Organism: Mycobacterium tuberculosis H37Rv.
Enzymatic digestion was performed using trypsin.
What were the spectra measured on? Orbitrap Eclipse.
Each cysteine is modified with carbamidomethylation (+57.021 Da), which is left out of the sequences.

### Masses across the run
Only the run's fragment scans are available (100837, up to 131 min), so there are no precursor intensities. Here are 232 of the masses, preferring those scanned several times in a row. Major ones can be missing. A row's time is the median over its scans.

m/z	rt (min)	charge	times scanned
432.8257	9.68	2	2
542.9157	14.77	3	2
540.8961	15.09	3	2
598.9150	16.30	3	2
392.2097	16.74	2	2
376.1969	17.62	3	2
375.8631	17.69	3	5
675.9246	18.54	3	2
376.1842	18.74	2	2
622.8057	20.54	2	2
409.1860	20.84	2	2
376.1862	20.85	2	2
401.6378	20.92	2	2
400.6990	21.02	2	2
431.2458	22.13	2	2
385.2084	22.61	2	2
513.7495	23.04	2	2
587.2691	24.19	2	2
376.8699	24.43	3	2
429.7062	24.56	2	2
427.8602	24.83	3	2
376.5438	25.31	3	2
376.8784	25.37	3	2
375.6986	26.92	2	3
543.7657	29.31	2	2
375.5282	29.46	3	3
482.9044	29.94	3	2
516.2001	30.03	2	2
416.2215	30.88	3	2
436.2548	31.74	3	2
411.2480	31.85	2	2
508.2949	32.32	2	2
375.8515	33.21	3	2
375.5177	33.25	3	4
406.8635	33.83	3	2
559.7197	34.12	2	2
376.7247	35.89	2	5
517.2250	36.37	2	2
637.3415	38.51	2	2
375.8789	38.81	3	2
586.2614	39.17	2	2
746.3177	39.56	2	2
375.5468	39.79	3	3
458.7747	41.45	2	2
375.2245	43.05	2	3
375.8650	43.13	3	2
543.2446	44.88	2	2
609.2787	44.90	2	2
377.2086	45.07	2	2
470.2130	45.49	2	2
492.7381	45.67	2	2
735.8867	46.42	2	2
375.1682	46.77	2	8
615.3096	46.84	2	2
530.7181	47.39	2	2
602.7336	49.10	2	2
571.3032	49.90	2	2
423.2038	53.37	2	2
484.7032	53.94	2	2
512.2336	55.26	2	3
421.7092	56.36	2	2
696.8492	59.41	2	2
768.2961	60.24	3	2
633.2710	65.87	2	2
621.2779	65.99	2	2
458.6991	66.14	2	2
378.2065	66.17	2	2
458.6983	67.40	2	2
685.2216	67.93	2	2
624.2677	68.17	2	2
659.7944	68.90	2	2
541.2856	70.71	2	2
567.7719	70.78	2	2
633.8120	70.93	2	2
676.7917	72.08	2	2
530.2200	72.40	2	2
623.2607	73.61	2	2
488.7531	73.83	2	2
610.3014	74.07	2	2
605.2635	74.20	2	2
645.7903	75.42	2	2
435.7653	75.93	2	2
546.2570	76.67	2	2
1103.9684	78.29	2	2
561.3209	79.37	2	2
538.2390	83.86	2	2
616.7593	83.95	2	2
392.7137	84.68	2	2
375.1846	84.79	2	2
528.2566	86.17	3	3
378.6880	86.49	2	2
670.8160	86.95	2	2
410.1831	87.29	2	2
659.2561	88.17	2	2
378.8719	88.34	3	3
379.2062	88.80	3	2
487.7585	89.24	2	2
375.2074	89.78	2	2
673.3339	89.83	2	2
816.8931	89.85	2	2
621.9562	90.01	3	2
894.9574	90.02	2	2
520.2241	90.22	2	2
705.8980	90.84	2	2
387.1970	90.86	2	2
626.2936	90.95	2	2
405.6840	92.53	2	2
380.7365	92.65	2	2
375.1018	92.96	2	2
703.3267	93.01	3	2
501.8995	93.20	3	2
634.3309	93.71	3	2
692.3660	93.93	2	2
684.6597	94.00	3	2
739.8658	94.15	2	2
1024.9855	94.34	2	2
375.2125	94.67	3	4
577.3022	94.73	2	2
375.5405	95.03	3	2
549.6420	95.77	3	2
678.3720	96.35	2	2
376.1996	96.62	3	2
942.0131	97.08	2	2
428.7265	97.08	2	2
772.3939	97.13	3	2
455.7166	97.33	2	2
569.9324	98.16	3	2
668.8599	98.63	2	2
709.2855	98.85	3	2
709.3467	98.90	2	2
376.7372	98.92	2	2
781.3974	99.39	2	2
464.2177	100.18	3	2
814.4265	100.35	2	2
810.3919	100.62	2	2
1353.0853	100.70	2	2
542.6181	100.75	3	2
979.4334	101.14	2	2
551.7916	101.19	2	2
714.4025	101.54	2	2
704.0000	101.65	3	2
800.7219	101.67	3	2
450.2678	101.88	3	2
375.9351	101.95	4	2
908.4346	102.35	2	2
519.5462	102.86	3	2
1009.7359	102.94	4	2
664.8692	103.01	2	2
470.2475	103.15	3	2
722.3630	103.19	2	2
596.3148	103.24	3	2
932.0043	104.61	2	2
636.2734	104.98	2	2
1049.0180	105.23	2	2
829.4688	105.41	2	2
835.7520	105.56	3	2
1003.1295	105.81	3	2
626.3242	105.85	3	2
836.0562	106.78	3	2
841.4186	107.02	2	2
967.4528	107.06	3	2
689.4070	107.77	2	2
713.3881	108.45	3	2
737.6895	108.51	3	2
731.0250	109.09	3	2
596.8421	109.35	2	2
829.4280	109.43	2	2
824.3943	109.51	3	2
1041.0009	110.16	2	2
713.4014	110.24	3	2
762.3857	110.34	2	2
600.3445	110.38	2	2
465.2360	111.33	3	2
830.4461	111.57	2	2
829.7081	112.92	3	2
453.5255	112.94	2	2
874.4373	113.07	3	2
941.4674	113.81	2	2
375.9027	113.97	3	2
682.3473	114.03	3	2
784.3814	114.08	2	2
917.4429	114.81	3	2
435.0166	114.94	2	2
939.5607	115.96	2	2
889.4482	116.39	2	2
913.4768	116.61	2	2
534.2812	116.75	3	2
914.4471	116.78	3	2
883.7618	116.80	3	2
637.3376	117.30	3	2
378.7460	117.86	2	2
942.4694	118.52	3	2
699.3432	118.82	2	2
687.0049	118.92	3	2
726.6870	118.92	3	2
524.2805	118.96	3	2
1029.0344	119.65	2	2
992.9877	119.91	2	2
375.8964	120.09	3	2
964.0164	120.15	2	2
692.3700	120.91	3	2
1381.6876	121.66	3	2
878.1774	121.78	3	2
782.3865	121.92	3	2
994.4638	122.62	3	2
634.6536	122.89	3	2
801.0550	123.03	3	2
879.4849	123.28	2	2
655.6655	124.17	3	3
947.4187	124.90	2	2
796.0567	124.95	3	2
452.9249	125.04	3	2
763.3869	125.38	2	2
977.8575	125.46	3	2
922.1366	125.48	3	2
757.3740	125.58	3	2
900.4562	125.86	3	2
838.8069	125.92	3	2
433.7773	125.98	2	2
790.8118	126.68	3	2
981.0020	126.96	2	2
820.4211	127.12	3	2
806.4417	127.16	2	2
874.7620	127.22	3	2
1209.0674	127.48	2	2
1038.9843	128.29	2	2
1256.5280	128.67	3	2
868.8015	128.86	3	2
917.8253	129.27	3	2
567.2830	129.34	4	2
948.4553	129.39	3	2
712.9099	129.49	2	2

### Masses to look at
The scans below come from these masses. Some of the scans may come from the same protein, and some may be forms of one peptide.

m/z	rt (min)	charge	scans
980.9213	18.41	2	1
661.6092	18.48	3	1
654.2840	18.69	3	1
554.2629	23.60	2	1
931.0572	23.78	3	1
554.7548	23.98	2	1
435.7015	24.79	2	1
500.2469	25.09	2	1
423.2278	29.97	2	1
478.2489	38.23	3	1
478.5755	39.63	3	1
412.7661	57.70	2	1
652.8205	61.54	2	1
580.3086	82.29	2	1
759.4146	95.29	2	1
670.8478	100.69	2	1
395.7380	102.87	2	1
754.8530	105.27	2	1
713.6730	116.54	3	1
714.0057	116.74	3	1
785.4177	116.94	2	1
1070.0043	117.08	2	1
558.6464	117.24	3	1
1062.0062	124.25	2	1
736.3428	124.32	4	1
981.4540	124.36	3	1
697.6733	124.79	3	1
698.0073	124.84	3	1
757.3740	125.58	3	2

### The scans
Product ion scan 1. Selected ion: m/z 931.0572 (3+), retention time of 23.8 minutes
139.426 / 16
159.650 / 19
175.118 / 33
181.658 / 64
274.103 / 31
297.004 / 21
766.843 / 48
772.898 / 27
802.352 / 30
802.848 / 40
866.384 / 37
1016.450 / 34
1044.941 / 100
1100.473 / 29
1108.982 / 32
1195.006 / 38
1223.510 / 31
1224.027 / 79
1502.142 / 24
Marked peaks: {"y1 +R": 175.118, "y15^2": 766.843, "y16^2 +A": 802.352, "y17^2 +Q": 866.384, "y20^2 +GDQ": 1016.450, "y21^2 +G": 1044.941, "y22^2 +Q": 1108.982, "y24^2 +GD": 1195.006, "y25^2 +G": 1223.510, "b3 +GTD": 274.103, "y22-17^2": 1100.473, "y16^2 M+1": 802.848}
Leading candidate: GTDAGGDQGGDQQASGGQQARGDEDGEAR isolated at M+1
Posterior probability: 0.90

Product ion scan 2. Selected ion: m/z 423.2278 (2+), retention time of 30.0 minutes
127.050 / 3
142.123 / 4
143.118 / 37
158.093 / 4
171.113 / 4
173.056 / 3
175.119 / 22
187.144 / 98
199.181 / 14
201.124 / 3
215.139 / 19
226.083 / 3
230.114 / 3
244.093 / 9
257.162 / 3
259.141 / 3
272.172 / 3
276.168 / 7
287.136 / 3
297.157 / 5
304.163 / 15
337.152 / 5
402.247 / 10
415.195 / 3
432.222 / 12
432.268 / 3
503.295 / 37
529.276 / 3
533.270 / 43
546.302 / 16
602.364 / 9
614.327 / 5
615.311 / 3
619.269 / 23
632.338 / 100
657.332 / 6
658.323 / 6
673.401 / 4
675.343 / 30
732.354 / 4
Marked peaks: {"y1 +R": 175.119, "y4 +GAV": 402.247, "y5 +T": 503.295, "y6 +V": 602.364, "y7 +A": 673.401, "b2 +GD": 173.056, "b3 +A": 244.093, "y1-17": 158.093, "y2-17": 257.162, "b3-18": 226.083}
Leading candidate: GDAVTGAVR
Posterior probability: 0.95

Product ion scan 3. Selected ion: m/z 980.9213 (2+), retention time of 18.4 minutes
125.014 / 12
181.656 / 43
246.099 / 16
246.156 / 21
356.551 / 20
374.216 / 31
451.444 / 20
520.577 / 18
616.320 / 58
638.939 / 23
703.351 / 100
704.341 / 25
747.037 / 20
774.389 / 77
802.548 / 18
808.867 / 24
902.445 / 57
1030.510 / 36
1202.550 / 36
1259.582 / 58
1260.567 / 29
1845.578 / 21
Marked peaks: {"y2 +AR": 246.156, "y3 +Q": 374.216, "y6 +GGQ": 616.320, "y7 +S": 703.351, "y8 +A": 774.389, "y9 +Q": 902.445, "y10 +Q": 1030.510, "y12 +GD": 1202.550, "y13 +G": 1259.582, "y17^2": 808.867}
Leading candidate: GTDAGGDQGGDQQASGGQQAR
Posterior probability: 0.99

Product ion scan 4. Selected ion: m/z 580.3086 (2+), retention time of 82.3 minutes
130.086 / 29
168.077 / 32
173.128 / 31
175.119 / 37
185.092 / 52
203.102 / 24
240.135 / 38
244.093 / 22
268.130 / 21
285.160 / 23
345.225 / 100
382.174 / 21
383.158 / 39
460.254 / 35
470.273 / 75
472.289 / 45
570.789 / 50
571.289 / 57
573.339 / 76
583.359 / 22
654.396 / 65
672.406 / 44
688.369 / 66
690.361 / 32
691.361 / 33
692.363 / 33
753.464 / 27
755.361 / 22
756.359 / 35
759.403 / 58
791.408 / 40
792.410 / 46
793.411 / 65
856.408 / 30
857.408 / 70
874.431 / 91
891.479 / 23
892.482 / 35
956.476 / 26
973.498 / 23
Marked peaks: {"y1 +R": 175.119, "y4 +PPT": 470.273, "y5 +I": 583.359, "y6 +A": 654.396, "y7 +V": 753.464, "b3 +AGD": 244.093}
Leading candidate: AGDYVAIPPTR
Posterior probability: 0.90

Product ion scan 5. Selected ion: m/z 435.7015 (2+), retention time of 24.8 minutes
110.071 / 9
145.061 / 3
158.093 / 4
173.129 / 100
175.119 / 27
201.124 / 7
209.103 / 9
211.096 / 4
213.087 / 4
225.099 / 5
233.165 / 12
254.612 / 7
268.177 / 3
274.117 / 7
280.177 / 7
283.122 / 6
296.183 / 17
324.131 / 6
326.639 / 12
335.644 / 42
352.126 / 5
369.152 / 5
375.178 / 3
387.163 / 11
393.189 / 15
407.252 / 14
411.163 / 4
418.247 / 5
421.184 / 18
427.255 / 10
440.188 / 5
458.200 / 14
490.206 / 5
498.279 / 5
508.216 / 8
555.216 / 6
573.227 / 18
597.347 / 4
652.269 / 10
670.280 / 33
Marked peaks: {"y4": 387.163, "y5 +A": 458.200, "y6 +D": 573.227, "y7 +P": 670.280, "y7^2": 335.644, "b2 +SL": 201.124, "y2-18": 145.061, "y4-18": 369.152, "y5-18": 440.188, "y6-18": 555.216, "y7-18": 652.269, "y7-18^2": 326.639, "a2": 173.129, "internal AH": 209.103, "internal PD": 213.087, "internal HS": 225.099, "internal DAH": 324.131, "internal DAHS": 411.163, "internal PDAH": 421.184, "internal PDAHS": 508.216, "imm. H": 110.071}
Leading candidate: SLPDAHSGS
Posterior probability: 0.99

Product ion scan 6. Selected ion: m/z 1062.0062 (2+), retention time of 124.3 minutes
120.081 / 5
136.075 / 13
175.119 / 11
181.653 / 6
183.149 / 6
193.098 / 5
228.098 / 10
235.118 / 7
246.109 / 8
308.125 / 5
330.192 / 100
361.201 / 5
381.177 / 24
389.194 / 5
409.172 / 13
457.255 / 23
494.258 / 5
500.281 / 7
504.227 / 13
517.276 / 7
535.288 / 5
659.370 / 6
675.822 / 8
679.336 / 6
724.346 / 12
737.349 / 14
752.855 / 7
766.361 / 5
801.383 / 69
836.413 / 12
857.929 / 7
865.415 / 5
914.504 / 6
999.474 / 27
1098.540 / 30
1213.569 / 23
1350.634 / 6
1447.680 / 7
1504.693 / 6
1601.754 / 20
Marked peaks: {"y1 +R": 175.119, "y6": 737.349, "y7 +V": 836.413, "y8 +Y": 999.474, "y9 +V": 1098.540, "y10 +D": 1213.569, "y11 +H": 1350.634, "y11^2": 675.822, "y12 +P": 1447.680, "y12^2": 724.346, "y13 +G": 1504.693, "y13^2": 752.855, "y14 +P": 1601.754, "y14^2": 801.383, "y15^2 +L": 857.929, "b3 +TSG": 246.109, "b4 +Y": 409.172, "b3-18": 228.098, "b10-18^2": 504.227, "a4": 381.177, "internal PH": 235.118, "internal SGY": 308.125, "internal PGPH": 389.194, "imm. Y": 136.075}
Leading candidate: TSGYLPGPHDVYVSMNMVR
Posterior probability: 0.99

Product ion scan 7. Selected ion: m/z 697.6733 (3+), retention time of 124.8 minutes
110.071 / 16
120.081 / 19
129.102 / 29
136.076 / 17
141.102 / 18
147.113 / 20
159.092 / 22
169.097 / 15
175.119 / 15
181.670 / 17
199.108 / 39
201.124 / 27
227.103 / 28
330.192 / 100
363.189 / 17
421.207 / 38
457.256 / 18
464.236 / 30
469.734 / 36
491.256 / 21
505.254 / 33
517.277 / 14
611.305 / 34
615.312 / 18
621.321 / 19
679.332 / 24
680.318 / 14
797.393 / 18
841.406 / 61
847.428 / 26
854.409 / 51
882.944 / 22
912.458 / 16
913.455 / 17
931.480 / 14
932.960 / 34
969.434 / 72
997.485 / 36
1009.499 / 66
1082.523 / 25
Marked peaks: {"y1 +K": 147.113, "y3 +TD": 363.189, "y4 +T": 464.236, "y5 +F": 611.305, "y6 +W": 797.393, "y7 +G": 854.409, "y8 +D": 969.434, "y9 +I": 1082.523, "y16^2": 932.960, "y17^2 +E": 997.485, "b2 +PE": 227.103, "b7": 841.406, "b7^2": 421.207, "b8^2 +P": 469.734, "b9 +A": 1009.499, "b9^2": 505.254, "y1-18": 129.102, "a2": 199.108, "internal PA-28": 141.102, "internal PA": 169.097, "internal VT": 201.124, "imm. F": 120.081, "imm. W": 159.092}
Leading candidate: PEVTREEPAIDGWFTTDK
Posterior probability: 0.99

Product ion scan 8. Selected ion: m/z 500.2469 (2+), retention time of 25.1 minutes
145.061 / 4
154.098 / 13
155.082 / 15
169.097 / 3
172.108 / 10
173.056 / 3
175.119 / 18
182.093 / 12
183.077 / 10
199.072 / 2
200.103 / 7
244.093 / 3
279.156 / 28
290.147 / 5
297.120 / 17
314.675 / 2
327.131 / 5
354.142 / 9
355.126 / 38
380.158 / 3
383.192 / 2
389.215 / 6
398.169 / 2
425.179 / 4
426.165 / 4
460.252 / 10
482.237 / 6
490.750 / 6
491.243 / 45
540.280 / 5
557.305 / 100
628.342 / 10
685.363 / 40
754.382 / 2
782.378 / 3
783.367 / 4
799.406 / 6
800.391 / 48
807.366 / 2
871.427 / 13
Marked peaks: {"y1 +R": 175.119, "y2 +D": 290.147, "y3 +V": 389.215, "y4 +A": 460.252, "y5 +P": 557.305, "y5^2": 279.156, "y6 +A": 628.342, "y6^2": 314.675, "y7 +G": 685.363, "y8 +N[Deamidated]": 800.391, "y9 +A": 871.427, "b2 +QA": 200.103, "y5-17": 540.280, "y8-18": 782.378, "y8-17": 783.367, "b2-18": 182.093, "b2-17": 183.077, "b3-18": 297.120, "b4-18": 354.142, "b4-17": 355.126, "b5-18": 425.179, "b5-17": 426.165, "b9-18": 807.366, "a2": 172.108, "p-18^2": 491.243, "internal N[Deamidated]G-28": 145.061, "internal AP": 169.097, "internal N[Deamidated]G": 173.056, "internal AN[Deamidated]G": 244.093, "internal PAVD": 383.192}
Leading candidate: QAN[Deamidated]GAPAVDR
Posterior probability: 0.99

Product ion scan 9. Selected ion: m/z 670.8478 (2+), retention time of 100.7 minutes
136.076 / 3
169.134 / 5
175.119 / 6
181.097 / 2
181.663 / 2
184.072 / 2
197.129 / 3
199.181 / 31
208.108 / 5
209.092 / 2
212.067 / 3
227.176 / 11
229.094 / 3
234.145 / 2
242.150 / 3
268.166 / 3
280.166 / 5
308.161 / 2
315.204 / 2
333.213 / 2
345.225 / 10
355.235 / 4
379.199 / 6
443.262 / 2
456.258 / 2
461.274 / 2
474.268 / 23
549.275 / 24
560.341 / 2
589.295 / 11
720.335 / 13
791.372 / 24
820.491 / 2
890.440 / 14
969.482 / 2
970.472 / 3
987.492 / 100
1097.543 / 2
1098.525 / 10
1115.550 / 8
Marked peaks: {"y2 +SK": 234.145, "y3 +V": 333.213, "y4 +Q": 461.274, "y5 +V": 560.341, "y7 +FL": 820.491, "b2 +NN": 229.094, "y3-18": 315.204, "y4-18": 443.262, "b2-17": 212.067, "imm. Y": 136.076}
Leading candidate: NNYEFLVQVSK
Posterior probability: 0.90
Further peaks fit a co-eluting peptide: LIQPVAMDEGLR, charge 2, m/z 671.36; its peaks: y1 175.119, b2 227.176, y3 345.225, b3 355.235, y4 474.268, y5 589.295, y6 720.335, y7 791.372, y8 890.440, y9 987.492, y10 1115.550

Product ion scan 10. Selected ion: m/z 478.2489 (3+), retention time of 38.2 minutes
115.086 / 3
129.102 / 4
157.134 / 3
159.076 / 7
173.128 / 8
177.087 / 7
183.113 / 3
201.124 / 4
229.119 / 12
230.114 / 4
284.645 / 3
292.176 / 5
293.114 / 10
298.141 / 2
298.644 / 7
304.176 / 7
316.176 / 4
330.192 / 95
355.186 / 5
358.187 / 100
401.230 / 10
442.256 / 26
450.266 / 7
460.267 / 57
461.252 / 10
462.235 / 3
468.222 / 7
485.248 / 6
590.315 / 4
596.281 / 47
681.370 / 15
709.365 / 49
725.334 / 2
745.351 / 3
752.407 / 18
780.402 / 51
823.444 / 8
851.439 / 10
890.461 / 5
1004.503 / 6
Marked peaks: {"y5": 590.315, "y9": 890.461, "y10 +N": 1004.503, "b2 +LD": 229.119, "y1-18": 129.102, "b3-18": 298.141, "a2": 201.124}
Leading candidate: LDSINGGSVEDAKK
Posterior probability: 0.90

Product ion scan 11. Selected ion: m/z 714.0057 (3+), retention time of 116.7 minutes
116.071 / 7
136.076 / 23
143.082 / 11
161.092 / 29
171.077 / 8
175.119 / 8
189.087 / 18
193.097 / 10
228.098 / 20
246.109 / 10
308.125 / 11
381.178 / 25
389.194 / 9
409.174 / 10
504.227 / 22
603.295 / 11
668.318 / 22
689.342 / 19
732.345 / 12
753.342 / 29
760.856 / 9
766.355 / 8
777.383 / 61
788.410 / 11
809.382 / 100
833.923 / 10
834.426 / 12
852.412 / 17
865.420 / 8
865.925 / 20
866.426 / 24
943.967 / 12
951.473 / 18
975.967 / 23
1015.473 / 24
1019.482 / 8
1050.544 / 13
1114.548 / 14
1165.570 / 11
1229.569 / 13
Marked peaks: {"y1 +R": 175.119, "y6": 753.342, "y7 +V": 852.412, "y8 +Y": 1015.473, "y9 +V": 1114.548, "y10 +D": 1229.569, "y12^2 +PH": 732.345, "y13^2 +G": 760.856, "y14^2 +P": 809.382, "y15^2 +L": 865.925, "y17^2 +GY": 975.967, "y18^2 +S": 1019.482, "b2 +TS": 189.087, "b3 +G": 246.109, "b4 +Y": 409.174, "y6-64": 689.342, "y7-64": 788.410, "y8-64": 951.473, "y9-64": 1050.544, "y10-64": 1165.570, "y14-64^2": 777.383, "y15-64^2": 833.923, "y17-64^2": 943.967, "b2-18": 171.077, "b3-18": 228.098, "a2": 161.092, "a4": 381.178, "internal SGY": 308.125, "internal PGPH": 389.194, "internal PGPHDV": 603.295, "imm. Y": 136.076, "y15-64^2 M+1": 834.426, "y15^2 M+1": 866.426}
Leading candidate: TSGYLPGPHDVYVSM[Oxidation]NMVR isolated at M+1
Posterior probability: 0.50
Other possibilities: TSGYLPGPHDVYVSMNM[Oxidation]VR isolated at M+1 0.45
The fragments leave the site open.

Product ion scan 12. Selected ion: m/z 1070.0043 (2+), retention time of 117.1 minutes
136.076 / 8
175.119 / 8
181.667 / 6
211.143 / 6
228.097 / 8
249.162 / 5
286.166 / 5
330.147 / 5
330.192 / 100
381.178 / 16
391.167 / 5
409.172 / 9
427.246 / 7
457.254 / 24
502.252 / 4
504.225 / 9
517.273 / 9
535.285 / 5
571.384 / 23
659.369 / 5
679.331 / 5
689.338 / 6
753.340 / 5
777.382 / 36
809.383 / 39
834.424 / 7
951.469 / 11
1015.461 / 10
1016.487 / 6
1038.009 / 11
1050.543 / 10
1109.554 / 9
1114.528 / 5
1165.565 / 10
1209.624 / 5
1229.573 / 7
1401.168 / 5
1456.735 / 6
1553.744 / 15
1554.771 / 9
Marked peaks: {"y1 +R": 175.119, "y6": 753.340, "y8 +YV": 1015.461, "y9 +V": 1114.528, "y10 +D": 1229.573, "y14^2": 809.383, "b4": 409.172, "y4-17": 502.252, "y6-64": 689.338, "y8-64": 951.469, "y9-64": 1050.543, "y10-64": 1165.565, "y14-64^2": 777.382, "b3-18": 228.097, "b4-18": 391.167, "b10-18^2": 504.225, "a4": 381.178, "p-64^2": 1038.009, "imm. Y": 136.076}
Leading candidate: TSGYLPGPHDVYVSM[Oxidation]NMVR
Posterior probability: 0.50
Other possibilities: TSGYLPGPHDVYVSMNM[Oxidation]VR 0.40
The fragments leave the site open.

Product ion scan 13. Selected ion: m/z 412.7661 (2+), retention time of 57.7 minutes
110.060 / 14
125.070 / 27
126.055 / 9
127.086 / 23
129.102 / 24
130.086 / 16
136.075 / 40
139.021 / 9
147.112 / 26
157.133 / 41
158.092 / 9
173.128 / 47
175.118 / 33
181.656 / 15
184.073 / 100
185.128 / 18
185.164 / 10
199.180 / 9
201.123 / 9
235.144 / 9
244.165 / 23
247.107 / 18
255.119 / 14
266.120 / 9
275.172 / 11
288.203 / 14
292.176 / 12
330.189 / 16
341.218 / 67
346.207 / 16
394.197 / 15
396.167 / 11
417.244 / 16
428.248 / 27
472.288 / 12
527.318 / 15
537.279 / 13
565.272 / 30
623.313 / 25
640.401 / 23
Marked peaks: {"y1 +K": 147.112, "y2 +P": 244.165, "y3 +P": 341.218, "y4 +S": 428.248, "y5 +V": 527.318, "y6 +I": 640.401, "b2 +AL": 185.128, "y1-18": 129.102, "y1-17": 130.086, "a2": 157.133}
Leading candidate: ALIVSPPK
Posterior probability: 0.99

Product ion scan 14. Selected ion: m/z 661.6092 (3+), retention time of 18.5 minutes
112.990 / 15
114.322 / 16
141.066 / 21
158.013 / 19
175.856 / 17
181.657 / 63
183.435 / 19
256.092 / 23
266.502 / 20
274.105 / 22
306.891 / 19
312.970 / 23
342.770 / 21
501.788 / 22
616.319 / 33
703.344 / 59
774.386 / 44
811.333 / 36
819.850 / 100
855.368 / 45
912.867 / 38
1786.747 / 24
Marked peaks: {"y6": 616.319, "y7 +S": 703.344, "y8 +A": 774.386, "y17^2": 819.850, "y18^2 +A": 855.368, "b3 +GTD": 274.105, "y17-17^2": 811.333, "b2-18": 141.066, "b3-18": 256.092}
Leading candidate: GTDAGGDQGGDQQASGGQQAR with a sodium ion in place of a proton (+21.982 Da) (unlocalised)
Posterior probability: 0.40

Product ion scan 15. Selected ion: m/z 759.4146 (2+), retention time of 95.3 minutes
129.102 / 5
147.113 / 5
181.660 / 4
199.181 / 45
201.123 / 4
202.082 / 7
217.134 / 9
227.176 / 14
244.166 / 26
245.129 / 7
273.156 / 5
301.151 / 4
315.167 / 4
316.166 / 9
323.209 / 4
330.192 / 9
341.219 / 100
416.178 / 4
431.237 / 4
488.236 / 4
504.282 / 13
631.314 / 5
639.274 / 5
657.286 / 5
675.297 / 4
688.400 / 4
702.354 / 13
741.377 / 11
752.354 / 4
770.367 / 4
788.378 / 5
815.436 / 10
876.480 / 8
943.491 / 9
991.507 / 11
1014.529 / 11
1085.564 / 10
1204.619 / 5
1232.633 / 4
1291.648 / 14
Marked peaks: {"y1 +K": 147.113, "y2 +P": 244.166, "y3 +P": 341.219, "y4 +Y": 504.282, "y6 +AL": 688.400, "y8 +ST": 876.480, "y9 +D": 991.507, "y12 +GGV": 1204.619, "y13 +S": 1291.648, "b2 +IL": 227.176, "b11": 1014.529, "y1-18": 129.102, "y3-18": 323.209, "a2": 199.181, "internal LS": 201.123, "internal SGG": 202.082, "internal SGGV": 301.151, "internal LSGG": 315.167}
Leading candidate: ILSGGVDSTALYPPK
Posterior probability: 0.99
Further peaks fit a co-eluting peptide: STPFAAQLAAENAAR, charge 2, m/z 759.39; its peaks: y4 431.237, y6 631.314, y7 702.354, y8 815.436, y9 943.491, y11 1085.564, y12 1232.633

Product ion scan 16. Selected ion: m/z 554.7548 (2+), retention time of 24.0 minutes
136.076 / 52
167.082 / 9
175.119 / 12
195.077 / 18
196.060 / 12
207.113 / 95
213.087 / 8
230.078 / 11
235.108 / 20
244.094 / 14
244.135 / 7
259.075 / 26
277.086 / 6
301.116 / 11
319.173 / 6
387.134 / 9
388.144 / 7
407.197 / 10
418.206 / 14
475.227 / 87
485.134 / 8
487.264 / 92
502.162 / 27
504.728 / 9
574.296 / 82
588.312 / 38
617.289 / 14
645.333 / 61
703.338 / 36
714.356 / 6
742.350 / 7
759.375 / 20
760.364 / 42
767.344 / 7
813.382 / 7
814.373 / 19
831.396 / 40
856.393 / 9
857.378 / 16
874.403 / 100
Marked peaks: {"y1 +R": 175.119, "y3 +SG": 319.173, "y5 +PA": 487.264, "y5^2": 244.135, "y6 +S": 574.296, "y7 +A": 645.333, "y8 +N": 759.375, "y9 +N[Deamidated]": 874.403, "b2 +AY": 235.108, "y8-17": 742.350, "y9-18": 856.393, "y9-17": 857.378, "a2": 207.113, "internal N[Deamidated]N": 230.078, "internal N[Deamidated]NA": 301.116, "internal N[Deamidated]NAS": 388.144, "imm. Y": 136.076}
Leading candidate: AYN[Deamidated]NASPASGR
Posterior probability: 0.70
Other possibilities: AYNN[Deamidated]ASPASGR 0.30
The fragments leave the site open.

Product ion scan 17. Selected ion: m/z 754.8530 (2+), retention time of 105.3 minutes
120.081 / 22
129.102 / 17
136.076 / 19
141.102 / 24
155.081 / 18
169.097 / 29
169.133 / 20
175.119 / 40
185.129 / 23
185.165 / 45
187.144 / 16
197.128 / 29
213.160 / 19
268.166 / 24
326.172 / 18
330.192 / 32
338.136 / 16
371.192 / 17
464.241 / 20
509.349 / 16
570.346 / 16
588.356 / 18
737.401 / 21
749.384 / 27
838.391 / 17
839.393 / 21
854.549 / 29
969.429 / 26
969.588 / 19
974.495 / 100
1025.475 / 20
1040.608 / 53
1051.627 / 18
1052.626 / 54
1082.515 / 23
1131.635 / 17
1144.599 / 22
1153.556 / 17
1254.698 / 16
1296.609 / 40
Against scan 7, this peptide measures about 582.31 Da lighter. Recurring here: scan 7's y4, y8 and y9.
Marked peaks: {"y4": 464.241, "y8": 969.429, "y9 +I": 1082.515, "y10 +A": 1153.556, "y1-18": 129.102, "b3-18": 338.136, "imm. F": 120.081}
Leading candidate: EEPAIDGWFTTDK
Posterior probability: 0.90
Further peaks fit a co-eluting peptide: LAADVADVPTVVIAR, charge 2, m/z 755.44; its peaks: y1 175.119, b2 185.129, b4 371.192, y8 854.549, y10 1040.608, y12 1254.698

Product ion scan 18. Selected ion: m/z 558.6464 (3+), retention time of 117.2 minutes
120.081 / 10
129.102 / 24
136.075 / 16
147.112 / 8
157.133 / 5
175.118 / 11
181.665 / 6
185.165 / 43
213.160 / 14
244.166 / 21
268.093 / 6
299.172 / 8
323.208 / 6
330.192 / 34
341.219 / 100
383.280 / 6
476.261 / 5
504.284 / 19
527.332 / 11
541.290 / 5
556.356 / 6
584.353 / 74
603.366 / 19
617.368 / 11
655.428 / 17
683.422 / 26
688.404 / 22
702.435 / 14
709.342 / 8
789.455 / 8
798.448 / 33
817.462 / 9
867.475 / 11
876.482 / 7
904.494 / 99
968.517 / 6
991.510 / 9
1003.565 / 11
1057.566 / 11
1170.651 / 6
Against scan 15, this peptide measures about 156.10 Da heavier. The peaks in common include that scan's y1, y2, y3, y4, y6, y8 and y9. Moved by the same mass: that scan's b2 to 383.280 (b3 here), b11 to 1170.651 (b12 here).
Marked peaks: {"y1 +K": 147.112, "y2 +P": 244.166, "y3 +P": 341.219, "y4 +Y": 504.284, "y5 +L": 617.368, "y6 +A": 688.404, "y7 +T": 789.455, "y8 +S": 876.482, "y9 +D": 991.510, "b3 +RIL": 383.280, "b5 +SG": 527.332, "b6 +G": 584.353, "b7 +V": 683.422, "b8 +D": 798.448, "b11 +STA": 1057.566, "b12 +L": 1170.651, "y1-18": 129.102, "y3-18": 323.208, "b9-18": 867.475, "b10-18": 968.517, "a6": 556.356, "a7": 655.428, "imm. Y": 136.075}
Leading candidate: RILSGGVDSTALYPPK
Posterior probability: 0.99

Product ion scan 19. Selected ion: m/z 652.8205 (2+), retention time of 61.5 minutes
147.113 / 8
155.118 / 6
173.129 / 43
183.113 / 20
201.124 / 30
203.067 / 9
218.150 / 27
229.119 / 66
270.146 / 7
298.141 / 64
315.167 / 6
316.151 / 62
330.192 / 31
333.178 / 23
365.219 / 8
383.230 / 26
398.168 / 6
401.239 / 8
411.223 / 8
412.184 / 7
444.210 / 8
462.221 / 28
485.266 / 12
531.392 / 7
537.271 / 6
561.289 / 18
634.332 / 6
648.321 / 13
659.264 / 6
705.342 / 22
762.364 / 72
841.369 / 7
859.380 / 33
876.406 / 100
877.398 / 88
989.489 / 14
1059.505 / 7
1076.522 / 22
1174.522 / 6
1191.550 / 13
Against scan 10, this peptide measures about 128.10 Da lighter. The peaks in common include that scan's b2. Shifted by that mass: scan 10's y5 to 462.221 (y4 here), y9 to 762.364 (y8 here), y10 to 876.406 (y9 here).
Marked peaks: {"y1 +K": 147.113, "y2 +A": 218.150, "y3 +D": 333.178, "y4 +E": 462.221, "y5 +V": 561.289, "y6 +S": 648.321, "y7 +G": 705.342, "y8 +G": 762.364, "y9 +N": 876.406, "y10 +I": 989.489, "y11 +S": 1076.522, "y12 +D": 1191.550, "b2 +LD": 229.119, "b3 +S": 316.151, "y3-18": 315.167, "y4-18": 444.210, "y9-17": 859.380, "y11-17": 1059.505, "y12-17": 1174.522, "b3-18": 298.141, "b4-18": 411.223, "a2": 201.124, "internal DS": 203.067}
Leading candidate: LDSINGGSVEDAK
Posterior probability: 0.99

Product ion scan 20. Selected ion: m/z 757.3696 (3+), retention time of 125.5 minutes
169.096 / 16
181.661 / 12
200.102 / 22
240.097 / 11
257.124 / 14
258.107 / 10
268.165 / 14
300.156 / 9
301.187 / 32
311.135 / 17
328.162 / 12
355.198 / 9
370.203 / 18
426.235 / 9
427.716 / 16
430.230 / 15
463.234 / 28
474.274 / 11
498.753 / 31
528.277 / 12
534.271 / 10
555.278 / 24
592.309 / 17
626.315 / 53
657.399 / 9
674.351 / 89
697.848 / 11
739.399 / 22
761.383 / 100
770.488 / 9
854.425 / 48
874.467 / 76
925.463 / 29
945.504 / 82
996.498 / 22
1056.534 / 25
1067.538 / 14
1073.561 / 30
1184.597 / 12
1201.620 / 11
Marked peaks: {"y7": 739.399, "y7^2": 370.203, "y8 +D": 854.425, "y8^2": 427.716, "y9 +A": 925.463, "y9^2": 463.234, "y10 +A": 996.498, "y10^2": 498.753}
Leading candidate: LDVDQLQMVTMAADPTRSAHA
Posterior probability: 0.60

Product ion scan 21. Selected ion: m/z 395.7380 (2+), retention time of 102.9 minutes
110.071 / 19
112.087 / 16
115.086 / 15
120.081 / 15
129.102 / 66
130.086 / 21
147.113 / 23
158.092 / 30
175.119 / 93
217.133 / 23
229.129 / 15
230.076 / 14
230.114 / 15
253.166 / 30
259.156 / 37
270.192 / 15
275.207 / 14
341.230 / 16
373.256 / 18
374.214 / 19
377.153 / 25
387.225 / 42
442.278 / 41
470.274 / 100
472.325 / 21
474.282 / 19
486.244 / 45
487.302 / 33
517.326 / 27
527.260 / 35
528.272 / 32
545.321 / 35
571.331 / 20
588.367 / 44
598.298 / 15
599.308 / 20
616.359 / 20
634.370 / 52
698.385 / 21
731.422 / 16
Marked peaks: {"y1 +R": 175.119, "y4 +GAA": 374.214, "y5 +L": 487.302, "y6 +F": 634.370, "b4": 474.282, "b5 +A": 545.321, "b6 +A": 616.359, "y1-17": 158.092, "y2-17": 229.129, "y5-17": 470.274, "a5": 517.326, "a6": 588.367, "p-17^2": 387.225, "imm. R-17": 112.087, "imm. F": 120.081}
Leading candidate: RFLGAAR
Posterior probability: 0.99
Further peaks fit a co-eluting peptide: RGTPDAIVVVR, charge 3, m/z 394.90; its peaks: y3 373.256, y4 472.325, b5 527.260, b6 598.298

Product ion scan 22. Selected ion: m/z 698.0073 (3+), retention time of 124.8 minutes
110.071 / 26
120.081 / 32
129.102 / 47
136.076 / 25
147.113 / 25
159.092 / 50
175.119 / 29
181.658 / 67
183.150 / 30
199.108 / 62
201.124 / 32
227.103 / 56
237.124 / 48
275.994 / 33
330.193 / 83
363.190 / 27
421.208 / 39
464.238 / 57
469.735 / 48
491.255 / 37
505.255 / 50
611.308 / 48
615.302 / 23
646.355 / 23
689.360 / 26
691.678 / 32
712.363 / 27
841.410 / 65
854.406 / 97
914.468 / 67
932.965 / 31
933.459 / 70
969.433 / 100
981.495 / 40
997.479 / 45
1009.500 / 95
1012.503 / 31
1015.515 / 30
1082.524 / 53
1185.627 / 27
Marked peaks: {"y1 +K": 147.113, "y3 +TD": 363.190, "y4 +T": 464.238, "y5 +F": 611.308, "y7 +GW": 854.406, "y8 +D": 969.433, "y9 +I": 1082.524, "y16^2": 932.965, "y17^2 +E": 997.479, "b2 +PE": 227.103, "b6": 712.363, "b7 +E": 841.410, "b7^2": 421.208, "b8^2 +P": 469.735, "b9 +A": 1009.500, "b9^2": 505.255, "y1-18": 129.102, "a2": 199.108, "p-18^3": 691.678, "internal VT": 201.124, "imm. F": 120.081, "imm. W": 159.092, "y16^2 M+1": 933.459}
Leading candidate: PEVTREEPAIDGWFTTDK isolated at M+1
Posterior probability: 0.99

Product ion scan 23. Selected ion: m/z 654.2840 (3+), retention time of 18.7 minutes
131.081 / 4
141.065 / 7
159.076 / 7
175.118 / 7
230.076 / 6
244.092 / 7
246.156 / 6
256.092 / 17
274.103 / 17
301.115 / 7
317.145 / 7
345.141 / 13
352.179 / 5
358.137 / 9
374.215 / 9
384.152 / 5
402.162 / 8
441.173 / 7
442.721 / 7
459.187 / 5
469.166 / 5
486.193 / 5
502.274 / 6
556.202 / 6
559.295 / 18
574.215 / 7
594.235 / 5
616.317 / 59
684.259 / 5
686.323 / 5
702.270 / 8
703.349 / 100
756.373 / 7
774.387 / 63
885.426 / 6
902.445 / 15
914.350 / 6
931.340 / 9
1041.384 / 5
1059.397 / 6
Same neutral mass as scan 3, at another charge and at about the same time. Recurring here: that scan's y2, y3, y6, y7, y8 and y9.
Marked peaks: {"y1 +R": 175.118, "y2 +A": 246.156, "y3 +Q": 374.215, "y4 +Q": 502.274, "y5 +G": 559.295, "y6 +G": 616.317, "y7 +S": 703.349, "y7^2": 352.179, "y8 +A": 774.387, "y9 +Q": 902.445, "b2 +GT": 159.076, "b3 +D": 274.103, "b4 +A": 345.141, "b5 +G": 402.162, "b6 +G": 459.187, "b7 +D": 574.215, "b8 +Q": 702.270, "b11 +GGD": 931.340, "b12 +Q": 1059.397, "y7-17": 686.323, "y8-18": 756.373, "y9-17": 885.426, "y9-18^2": 442.721, "b2-18": 141.065, "b3-18": 256.092, "b5-18": 384.152, "b6-18": 441.173, "b7-18": 556.202, "b8-18": 684.259, "b12-18": 1041.384, "a2": 131.081, "a4": 317.145, "internal GGD": 230.076, "internal DQ": 244.092, "internal GDQ": 301.115, "internal GGDQ": 358.137}
Leading candidate: GTDAGGDQGGDQQASGGQQAR
Posterior probability: 0.99

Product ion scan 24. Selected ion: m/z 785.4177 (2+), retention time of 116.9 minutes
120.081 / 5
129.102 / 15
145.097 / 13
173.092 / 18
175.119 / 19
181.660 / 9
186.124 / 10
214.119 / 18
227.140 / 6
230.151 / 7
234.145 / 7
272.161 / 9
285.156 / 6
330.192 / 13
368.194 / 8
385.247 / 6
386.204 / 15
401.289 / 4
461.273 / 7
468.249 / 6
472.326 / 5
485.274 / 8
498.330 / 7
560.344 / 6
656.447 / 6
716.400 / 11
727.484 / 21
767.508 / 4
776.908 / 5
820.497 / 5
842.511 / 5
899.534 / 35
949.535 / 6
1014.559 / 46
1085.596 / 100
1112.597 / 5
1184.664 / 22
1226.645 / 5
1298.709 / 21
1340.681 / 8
Relative to scan 9, this peptide measures about 229.14 Da heavier. Recurring here: scan 9's y2, y4, y5 and y7.
Marked peaks: {"y2 +SK": 234.145, "y4 +QV": 461.273, "y5 +V": 560.344, "y7 +FL": 820.497, "y8 +E": 949.535, "y9 +Y": 1112.597, "y10 +N": 1226.645, "y11 +N": 1340.681, "b2 +TK": 230.151, "y1-18": 129.102, "p-17^2": 776.908, "imm. F": 120.081}
Leading candidate: TKNNYEFLVQVSK
Posterior probability: 0.90
Further peaks fit a co-eluting peptide: TAVNVADGDAALALLR, charge 2, m/z 785.43; its peaks: b2 173.092, y1 175.119, b3 272.161, b4 386.204, y3 401.289, y4 472.326, b5 485.274, y6 656.447, y7 727.484, y8 842.511, y9 899.534, y10 1014.559, y11 1085.596, y12 1184.664, y13 1298.709

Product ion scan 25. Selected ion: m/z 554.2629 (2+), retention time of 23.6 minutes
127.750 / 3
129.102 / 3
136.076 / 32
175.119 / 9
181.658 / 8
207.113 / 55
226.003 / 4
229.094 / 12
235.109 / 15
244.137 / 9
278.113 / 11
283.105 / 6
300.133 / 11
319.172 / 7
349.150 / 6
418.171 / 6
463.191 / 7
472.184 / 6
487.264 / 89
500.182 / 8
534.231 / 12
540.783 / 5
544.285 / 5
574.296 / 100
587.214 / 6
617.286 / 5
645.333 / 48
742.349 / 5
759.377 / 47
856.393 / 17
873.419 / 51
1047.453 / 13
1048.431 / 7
Marked peaks: {"y1 +R": 175.119, "y3 +SG": 319.172, "y5 +PA": 487.264, "y5^2": 244.137, "y6 +S": 574.296, "y7 +A": 645.333, "y8 +N": 759.377, "y9 +N": 873.419, "b2 +AY": 235.109, "b3 +N": 349.150, "b4 +N": 463.191, "b5 +A": 534.231, "y8-17": 742.349, "y9-17": 856.393, "a2": 207.113, "internal NN": 229.094, "internal YN": 278.113, "internal NNA": 300.133, "imm. Y": 136.076}
Leading candidate: AYNNASPASGR
Posterior probability: 0.99

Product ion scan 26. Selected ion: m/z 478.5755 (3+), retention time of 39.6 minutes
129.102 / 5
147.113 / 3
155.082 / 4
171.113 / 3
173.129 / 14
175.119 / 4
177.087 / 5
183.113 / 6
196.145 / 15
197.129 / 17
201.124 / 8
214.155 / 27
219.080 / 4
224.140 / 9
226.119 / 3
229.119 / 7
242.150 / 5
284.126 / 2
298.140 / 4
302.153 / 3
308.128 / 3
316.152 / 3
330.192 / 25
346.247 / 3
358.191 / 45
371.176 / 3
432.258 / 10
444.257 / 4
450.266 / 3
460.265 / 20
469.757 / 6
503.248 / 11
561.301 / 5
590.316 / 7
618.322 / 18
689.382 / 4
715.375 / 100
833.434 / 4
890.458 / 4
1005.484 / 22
Compared with scan 10, the neutral mass is about 0.98 Da heavier. Recurring here: scan 10's b2, y5 and y9. Shifted by that mass: scan 10's y10 to 1005.484.
Marked peaks: {"y1 +K": 147.113, "y3 +AK": 346.247, "y5 +ED": 590.316, "y6 +V": 689.382, "y8 +GS": 833.434, "y9 +G": 890.458, "y10 +N[Deamidated]": 1005.484, "y10^2": 503.248, "b2 +LD": 229.119, "b3 +S": 316.152, "y1-18": 129.102, "b3-18": 298.140, "a2": 201.124}
Leading candidate: LDSIN[Deamidated]GGSVEDAKK
Posterior probability: 0.99

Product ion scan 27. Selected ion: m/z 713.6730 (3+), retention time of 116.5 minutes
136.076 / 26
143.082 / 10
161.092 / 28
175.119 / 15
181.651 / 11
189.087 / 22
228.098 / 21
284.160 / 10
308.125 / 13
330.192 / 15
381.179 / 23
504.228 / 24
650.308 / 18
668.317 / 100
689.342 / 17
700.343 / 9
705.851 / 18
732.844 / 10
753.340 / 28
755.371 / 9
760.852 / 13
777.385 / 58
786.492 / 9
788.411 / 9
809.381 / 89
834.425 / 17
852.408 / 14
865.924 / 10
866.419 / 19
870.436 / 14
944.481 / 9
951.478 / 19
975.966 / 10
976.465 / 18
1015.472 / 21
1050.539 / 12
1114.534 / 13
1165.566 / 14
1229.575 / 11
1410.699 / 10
Compared with scan 6, the neutral mass is about 16.00 Da heavier. Shared peaks include that scan's y1. Shifted by that mass: that scan's y6 to 753.340, y7 to 852.408, y8 to 1015.472, y9 to 1114.534, y10 to 1229.575.
Marked peaks: {"y1 +R": 175.119, "y6": 753.340, "y7 +V": 852.408, "y8 +Y": 1015.472, "y9 +V": 1114.534, "y10 +D": 1229.575, "y13^2 +GPH": 760.852, "y14^2 +P": 809.381, "y15^2 +L": 865.924, "y17^2 +GY": 975.966, "b2 +TS": 189.087, "y6-64": 689.342, "y7-64": 788.411, "y8-64": 951.478, "y9-64": 1050.539, "y10-64": 1165.566, "y14-64^2": 777.385, "b3-18": 228.098, "b8-18": 755.371, "a2": 161.092, "internal SGY": 308.125, "imm. Y": 136.076, "y15^2 M+1": 866.419, "y17^2 M+1": 976.465}
Leading candidate: TSGYLPGPHDVYVSM[Oxidation]NMVR
Posterior probability: 0.60
Other possibilities: TSGYLPGPHDVYVSMNM[Oxidation]VR 0.40
The fragments leave the site open.

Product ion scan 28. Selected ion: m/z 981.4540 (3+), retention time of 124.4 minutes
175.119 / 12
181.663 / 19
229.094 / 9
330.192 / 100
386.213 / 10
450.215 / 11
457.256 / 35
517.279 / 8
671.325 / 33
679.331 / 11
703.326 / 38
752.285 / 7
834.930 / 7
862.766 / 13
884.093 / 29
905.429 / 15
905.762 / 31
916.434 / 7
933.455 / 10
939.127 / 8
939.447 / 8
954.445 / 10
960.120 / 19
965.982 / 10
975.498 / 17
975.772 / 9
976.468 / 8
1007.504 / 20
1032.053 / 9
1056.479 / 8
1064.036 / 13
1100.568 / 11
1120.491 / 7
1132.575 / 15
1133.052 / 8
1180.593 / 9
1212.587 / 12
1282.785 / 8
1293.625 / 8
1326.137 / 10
Marked peaks: {"y1 +R": 175.119, "y3 +M[Oxidation]Q": 450.215, "y9": 1120.491, "y11^2 +ER": 703.326, "y15^2": 916.434, "y16^2 +V": 965.982, "y22^3": 905.429, "b2 +NN": 229.094, "b6": 752.285, "y3-64": 386.213, "y11-64^2": 671.325, "p-64^3": 960.120, "p-17^3": 975.772, "y22^3 M+1": 905.762}
Leading candidate: NNPECHLM[Oxidation]VVLVDERPEEVTDM[Oxidation]QR
Posterior probability: 0.90

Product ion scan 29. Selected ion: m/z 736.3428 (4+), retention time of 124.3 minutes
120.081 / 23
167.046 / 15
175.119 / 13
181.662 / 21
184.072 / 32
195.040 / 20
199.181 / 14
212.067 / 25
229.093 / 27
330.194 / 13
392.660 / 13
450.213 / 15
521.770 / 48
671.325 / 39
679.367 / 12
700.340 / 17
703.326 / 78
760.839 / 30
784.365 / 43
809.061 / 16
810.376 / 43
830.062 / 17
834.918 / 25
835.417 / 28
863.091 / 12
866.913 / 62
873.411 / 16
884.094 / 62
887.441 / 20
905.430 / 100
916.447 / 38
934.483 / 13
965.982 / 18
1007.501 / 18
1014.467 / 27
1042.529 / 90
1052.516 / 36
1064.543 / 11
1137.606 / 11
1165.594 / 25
Same neutral mass as scan 28, at another charge and at about the same time. The peaks in common include that scan's b2, y1, y3, y11^2, y15^2, y16^2 and y22^3.
Marked peaks: {"y1 +R": 175.119, "y3 +M[Oxidation]Q": 450.213, "y11^2": 703.326, "y12^2 +D": 760.839, "y13^2 +V": 810.376, "y14^2 +L": 866.913, "y15^2 +V": 916.447, "y16^2 +V": 965.982, "y20^3": 830.062, "y22^3 +PE": 905.430, "b2 +NN": 229.093, "y11-64^2": 671.325, "y14-64^2": 834.918, "b2-17": 212.067, "y14-64^2 M+1": 835.417}
Leading candidate: NNPECHLM[Oxidation]VVLVDERPEEVTDM[Oxidation]QR
Posterior probability: 0.90

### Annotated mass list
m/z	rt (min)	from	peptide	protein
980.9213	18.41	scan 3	GTDAGGDQGGDQQASGGQQAR	rho
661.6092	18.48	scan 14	GTDAGGDQGGDQQASGGQQAR with a sodium ion in place of a proton (+21.982 Da); the site is not settled (only a guess)	rho, if the peptide is right
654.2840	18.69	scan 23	GTDAGGDQGGDQQASGGQQAR	rho
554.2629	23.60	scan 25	AYNNASPASGR	rho
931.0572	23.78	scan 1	GTDAGGDQGGDQQASGGQQARGDEDGEAR isolated at M+1	rho
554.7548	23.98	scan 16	AYN[Deamidated]NASPASGR (site uncertain)	rho
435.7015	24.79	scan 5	SLPDAHSGS	Conserved protein (O06194)
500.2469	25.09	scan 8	QAN[Deamidated]GAPAVDR	rho
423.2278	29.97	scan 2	GDAVTGAVR	rho
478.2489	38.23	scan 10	LDSINGGSVEDAKK	rho
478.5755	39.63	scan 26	LDSIN[Deamidated]GGSVEDAKK	rho
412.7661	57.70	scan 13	ALIVSPPK	rho
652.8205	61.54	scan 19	LDSINGGSVEDAK	rho
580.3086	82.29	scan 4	AGDYVAIPPTR	Conserved protein (O06194)
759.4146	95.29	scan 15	ILSGGVDSTALYPPK	rho
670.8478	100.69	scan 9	NNYEFLVQVSK	rho
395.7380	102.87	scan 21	RFLGAAR	rho
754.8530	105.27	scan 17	EEPAIDGWFTTDK	Conserved protein (O06145)
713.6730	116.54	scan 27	TSGYLPGPHDVYVSM[Oxidation]NMVR (site uncertain)	rho
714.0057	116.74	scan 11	TSGYLPGPHDVYVSM[Oxidation]NMVR isolated at M+1 (site uncertain)	rho
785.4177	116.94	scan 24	TKNNYEFLVQVSK	rho
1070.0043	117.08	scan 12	TSGYLPGPHDVYVSM[Oxidation]NMVR (site uncertain)	rho
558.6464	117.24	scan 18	RILSGGVDSTALYPPK	rho
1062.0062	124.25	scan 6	TSGYLPGPHDVYVSMNMVR	rho
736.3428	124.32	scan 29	NNPECHLM[Oxidation]VVLVDERPEEVTDM[Oxidation]QR	rho
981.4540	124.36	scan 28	NNPECHLM[Oxidation]VVLVDERPEEVTDM[Oxidation]QR	rho
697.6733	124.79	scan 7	PEVTREEPAIDGWFTTDK	Conserved protein (O06145)
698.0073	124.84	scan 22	PEVTREEPAIDGWFTTDK isolated at M+1	Conserved protein (O06145)
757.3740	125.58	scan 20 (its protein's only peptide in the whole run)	LDVDQLQMVTMAADPTRSAHA (uncertain)	espG2, if the peptide is right (rests on one peptide)

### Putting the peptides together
- Scans 1, 2, 3, 6, 8, 9, 10, 11, 12, 13, 15, 16, 18, 19, 21, 23, 24, 25, 26, 27, 28 and 29: 15 peptides of Transcription termination factor Rho (rho, P9WHF3). These scans cover residues 75-84, 163-191, 241-259, 266-274, 294-307, 349-356, 373-396, 448-480 and 581-593 of its 602 residues. Scan 14 may belong here too.
- Scans 4 and 5: 2 peptides of Conserved protein (Rv2619c, O06194). These scans cover residues 81-91 and 109-117 of its 117 residues.
- Scans 7, 17 and 22: 2 peptides of Conserved protein (Rv1628c, O06145). These scans cover residues 2-19 of its 163 residues.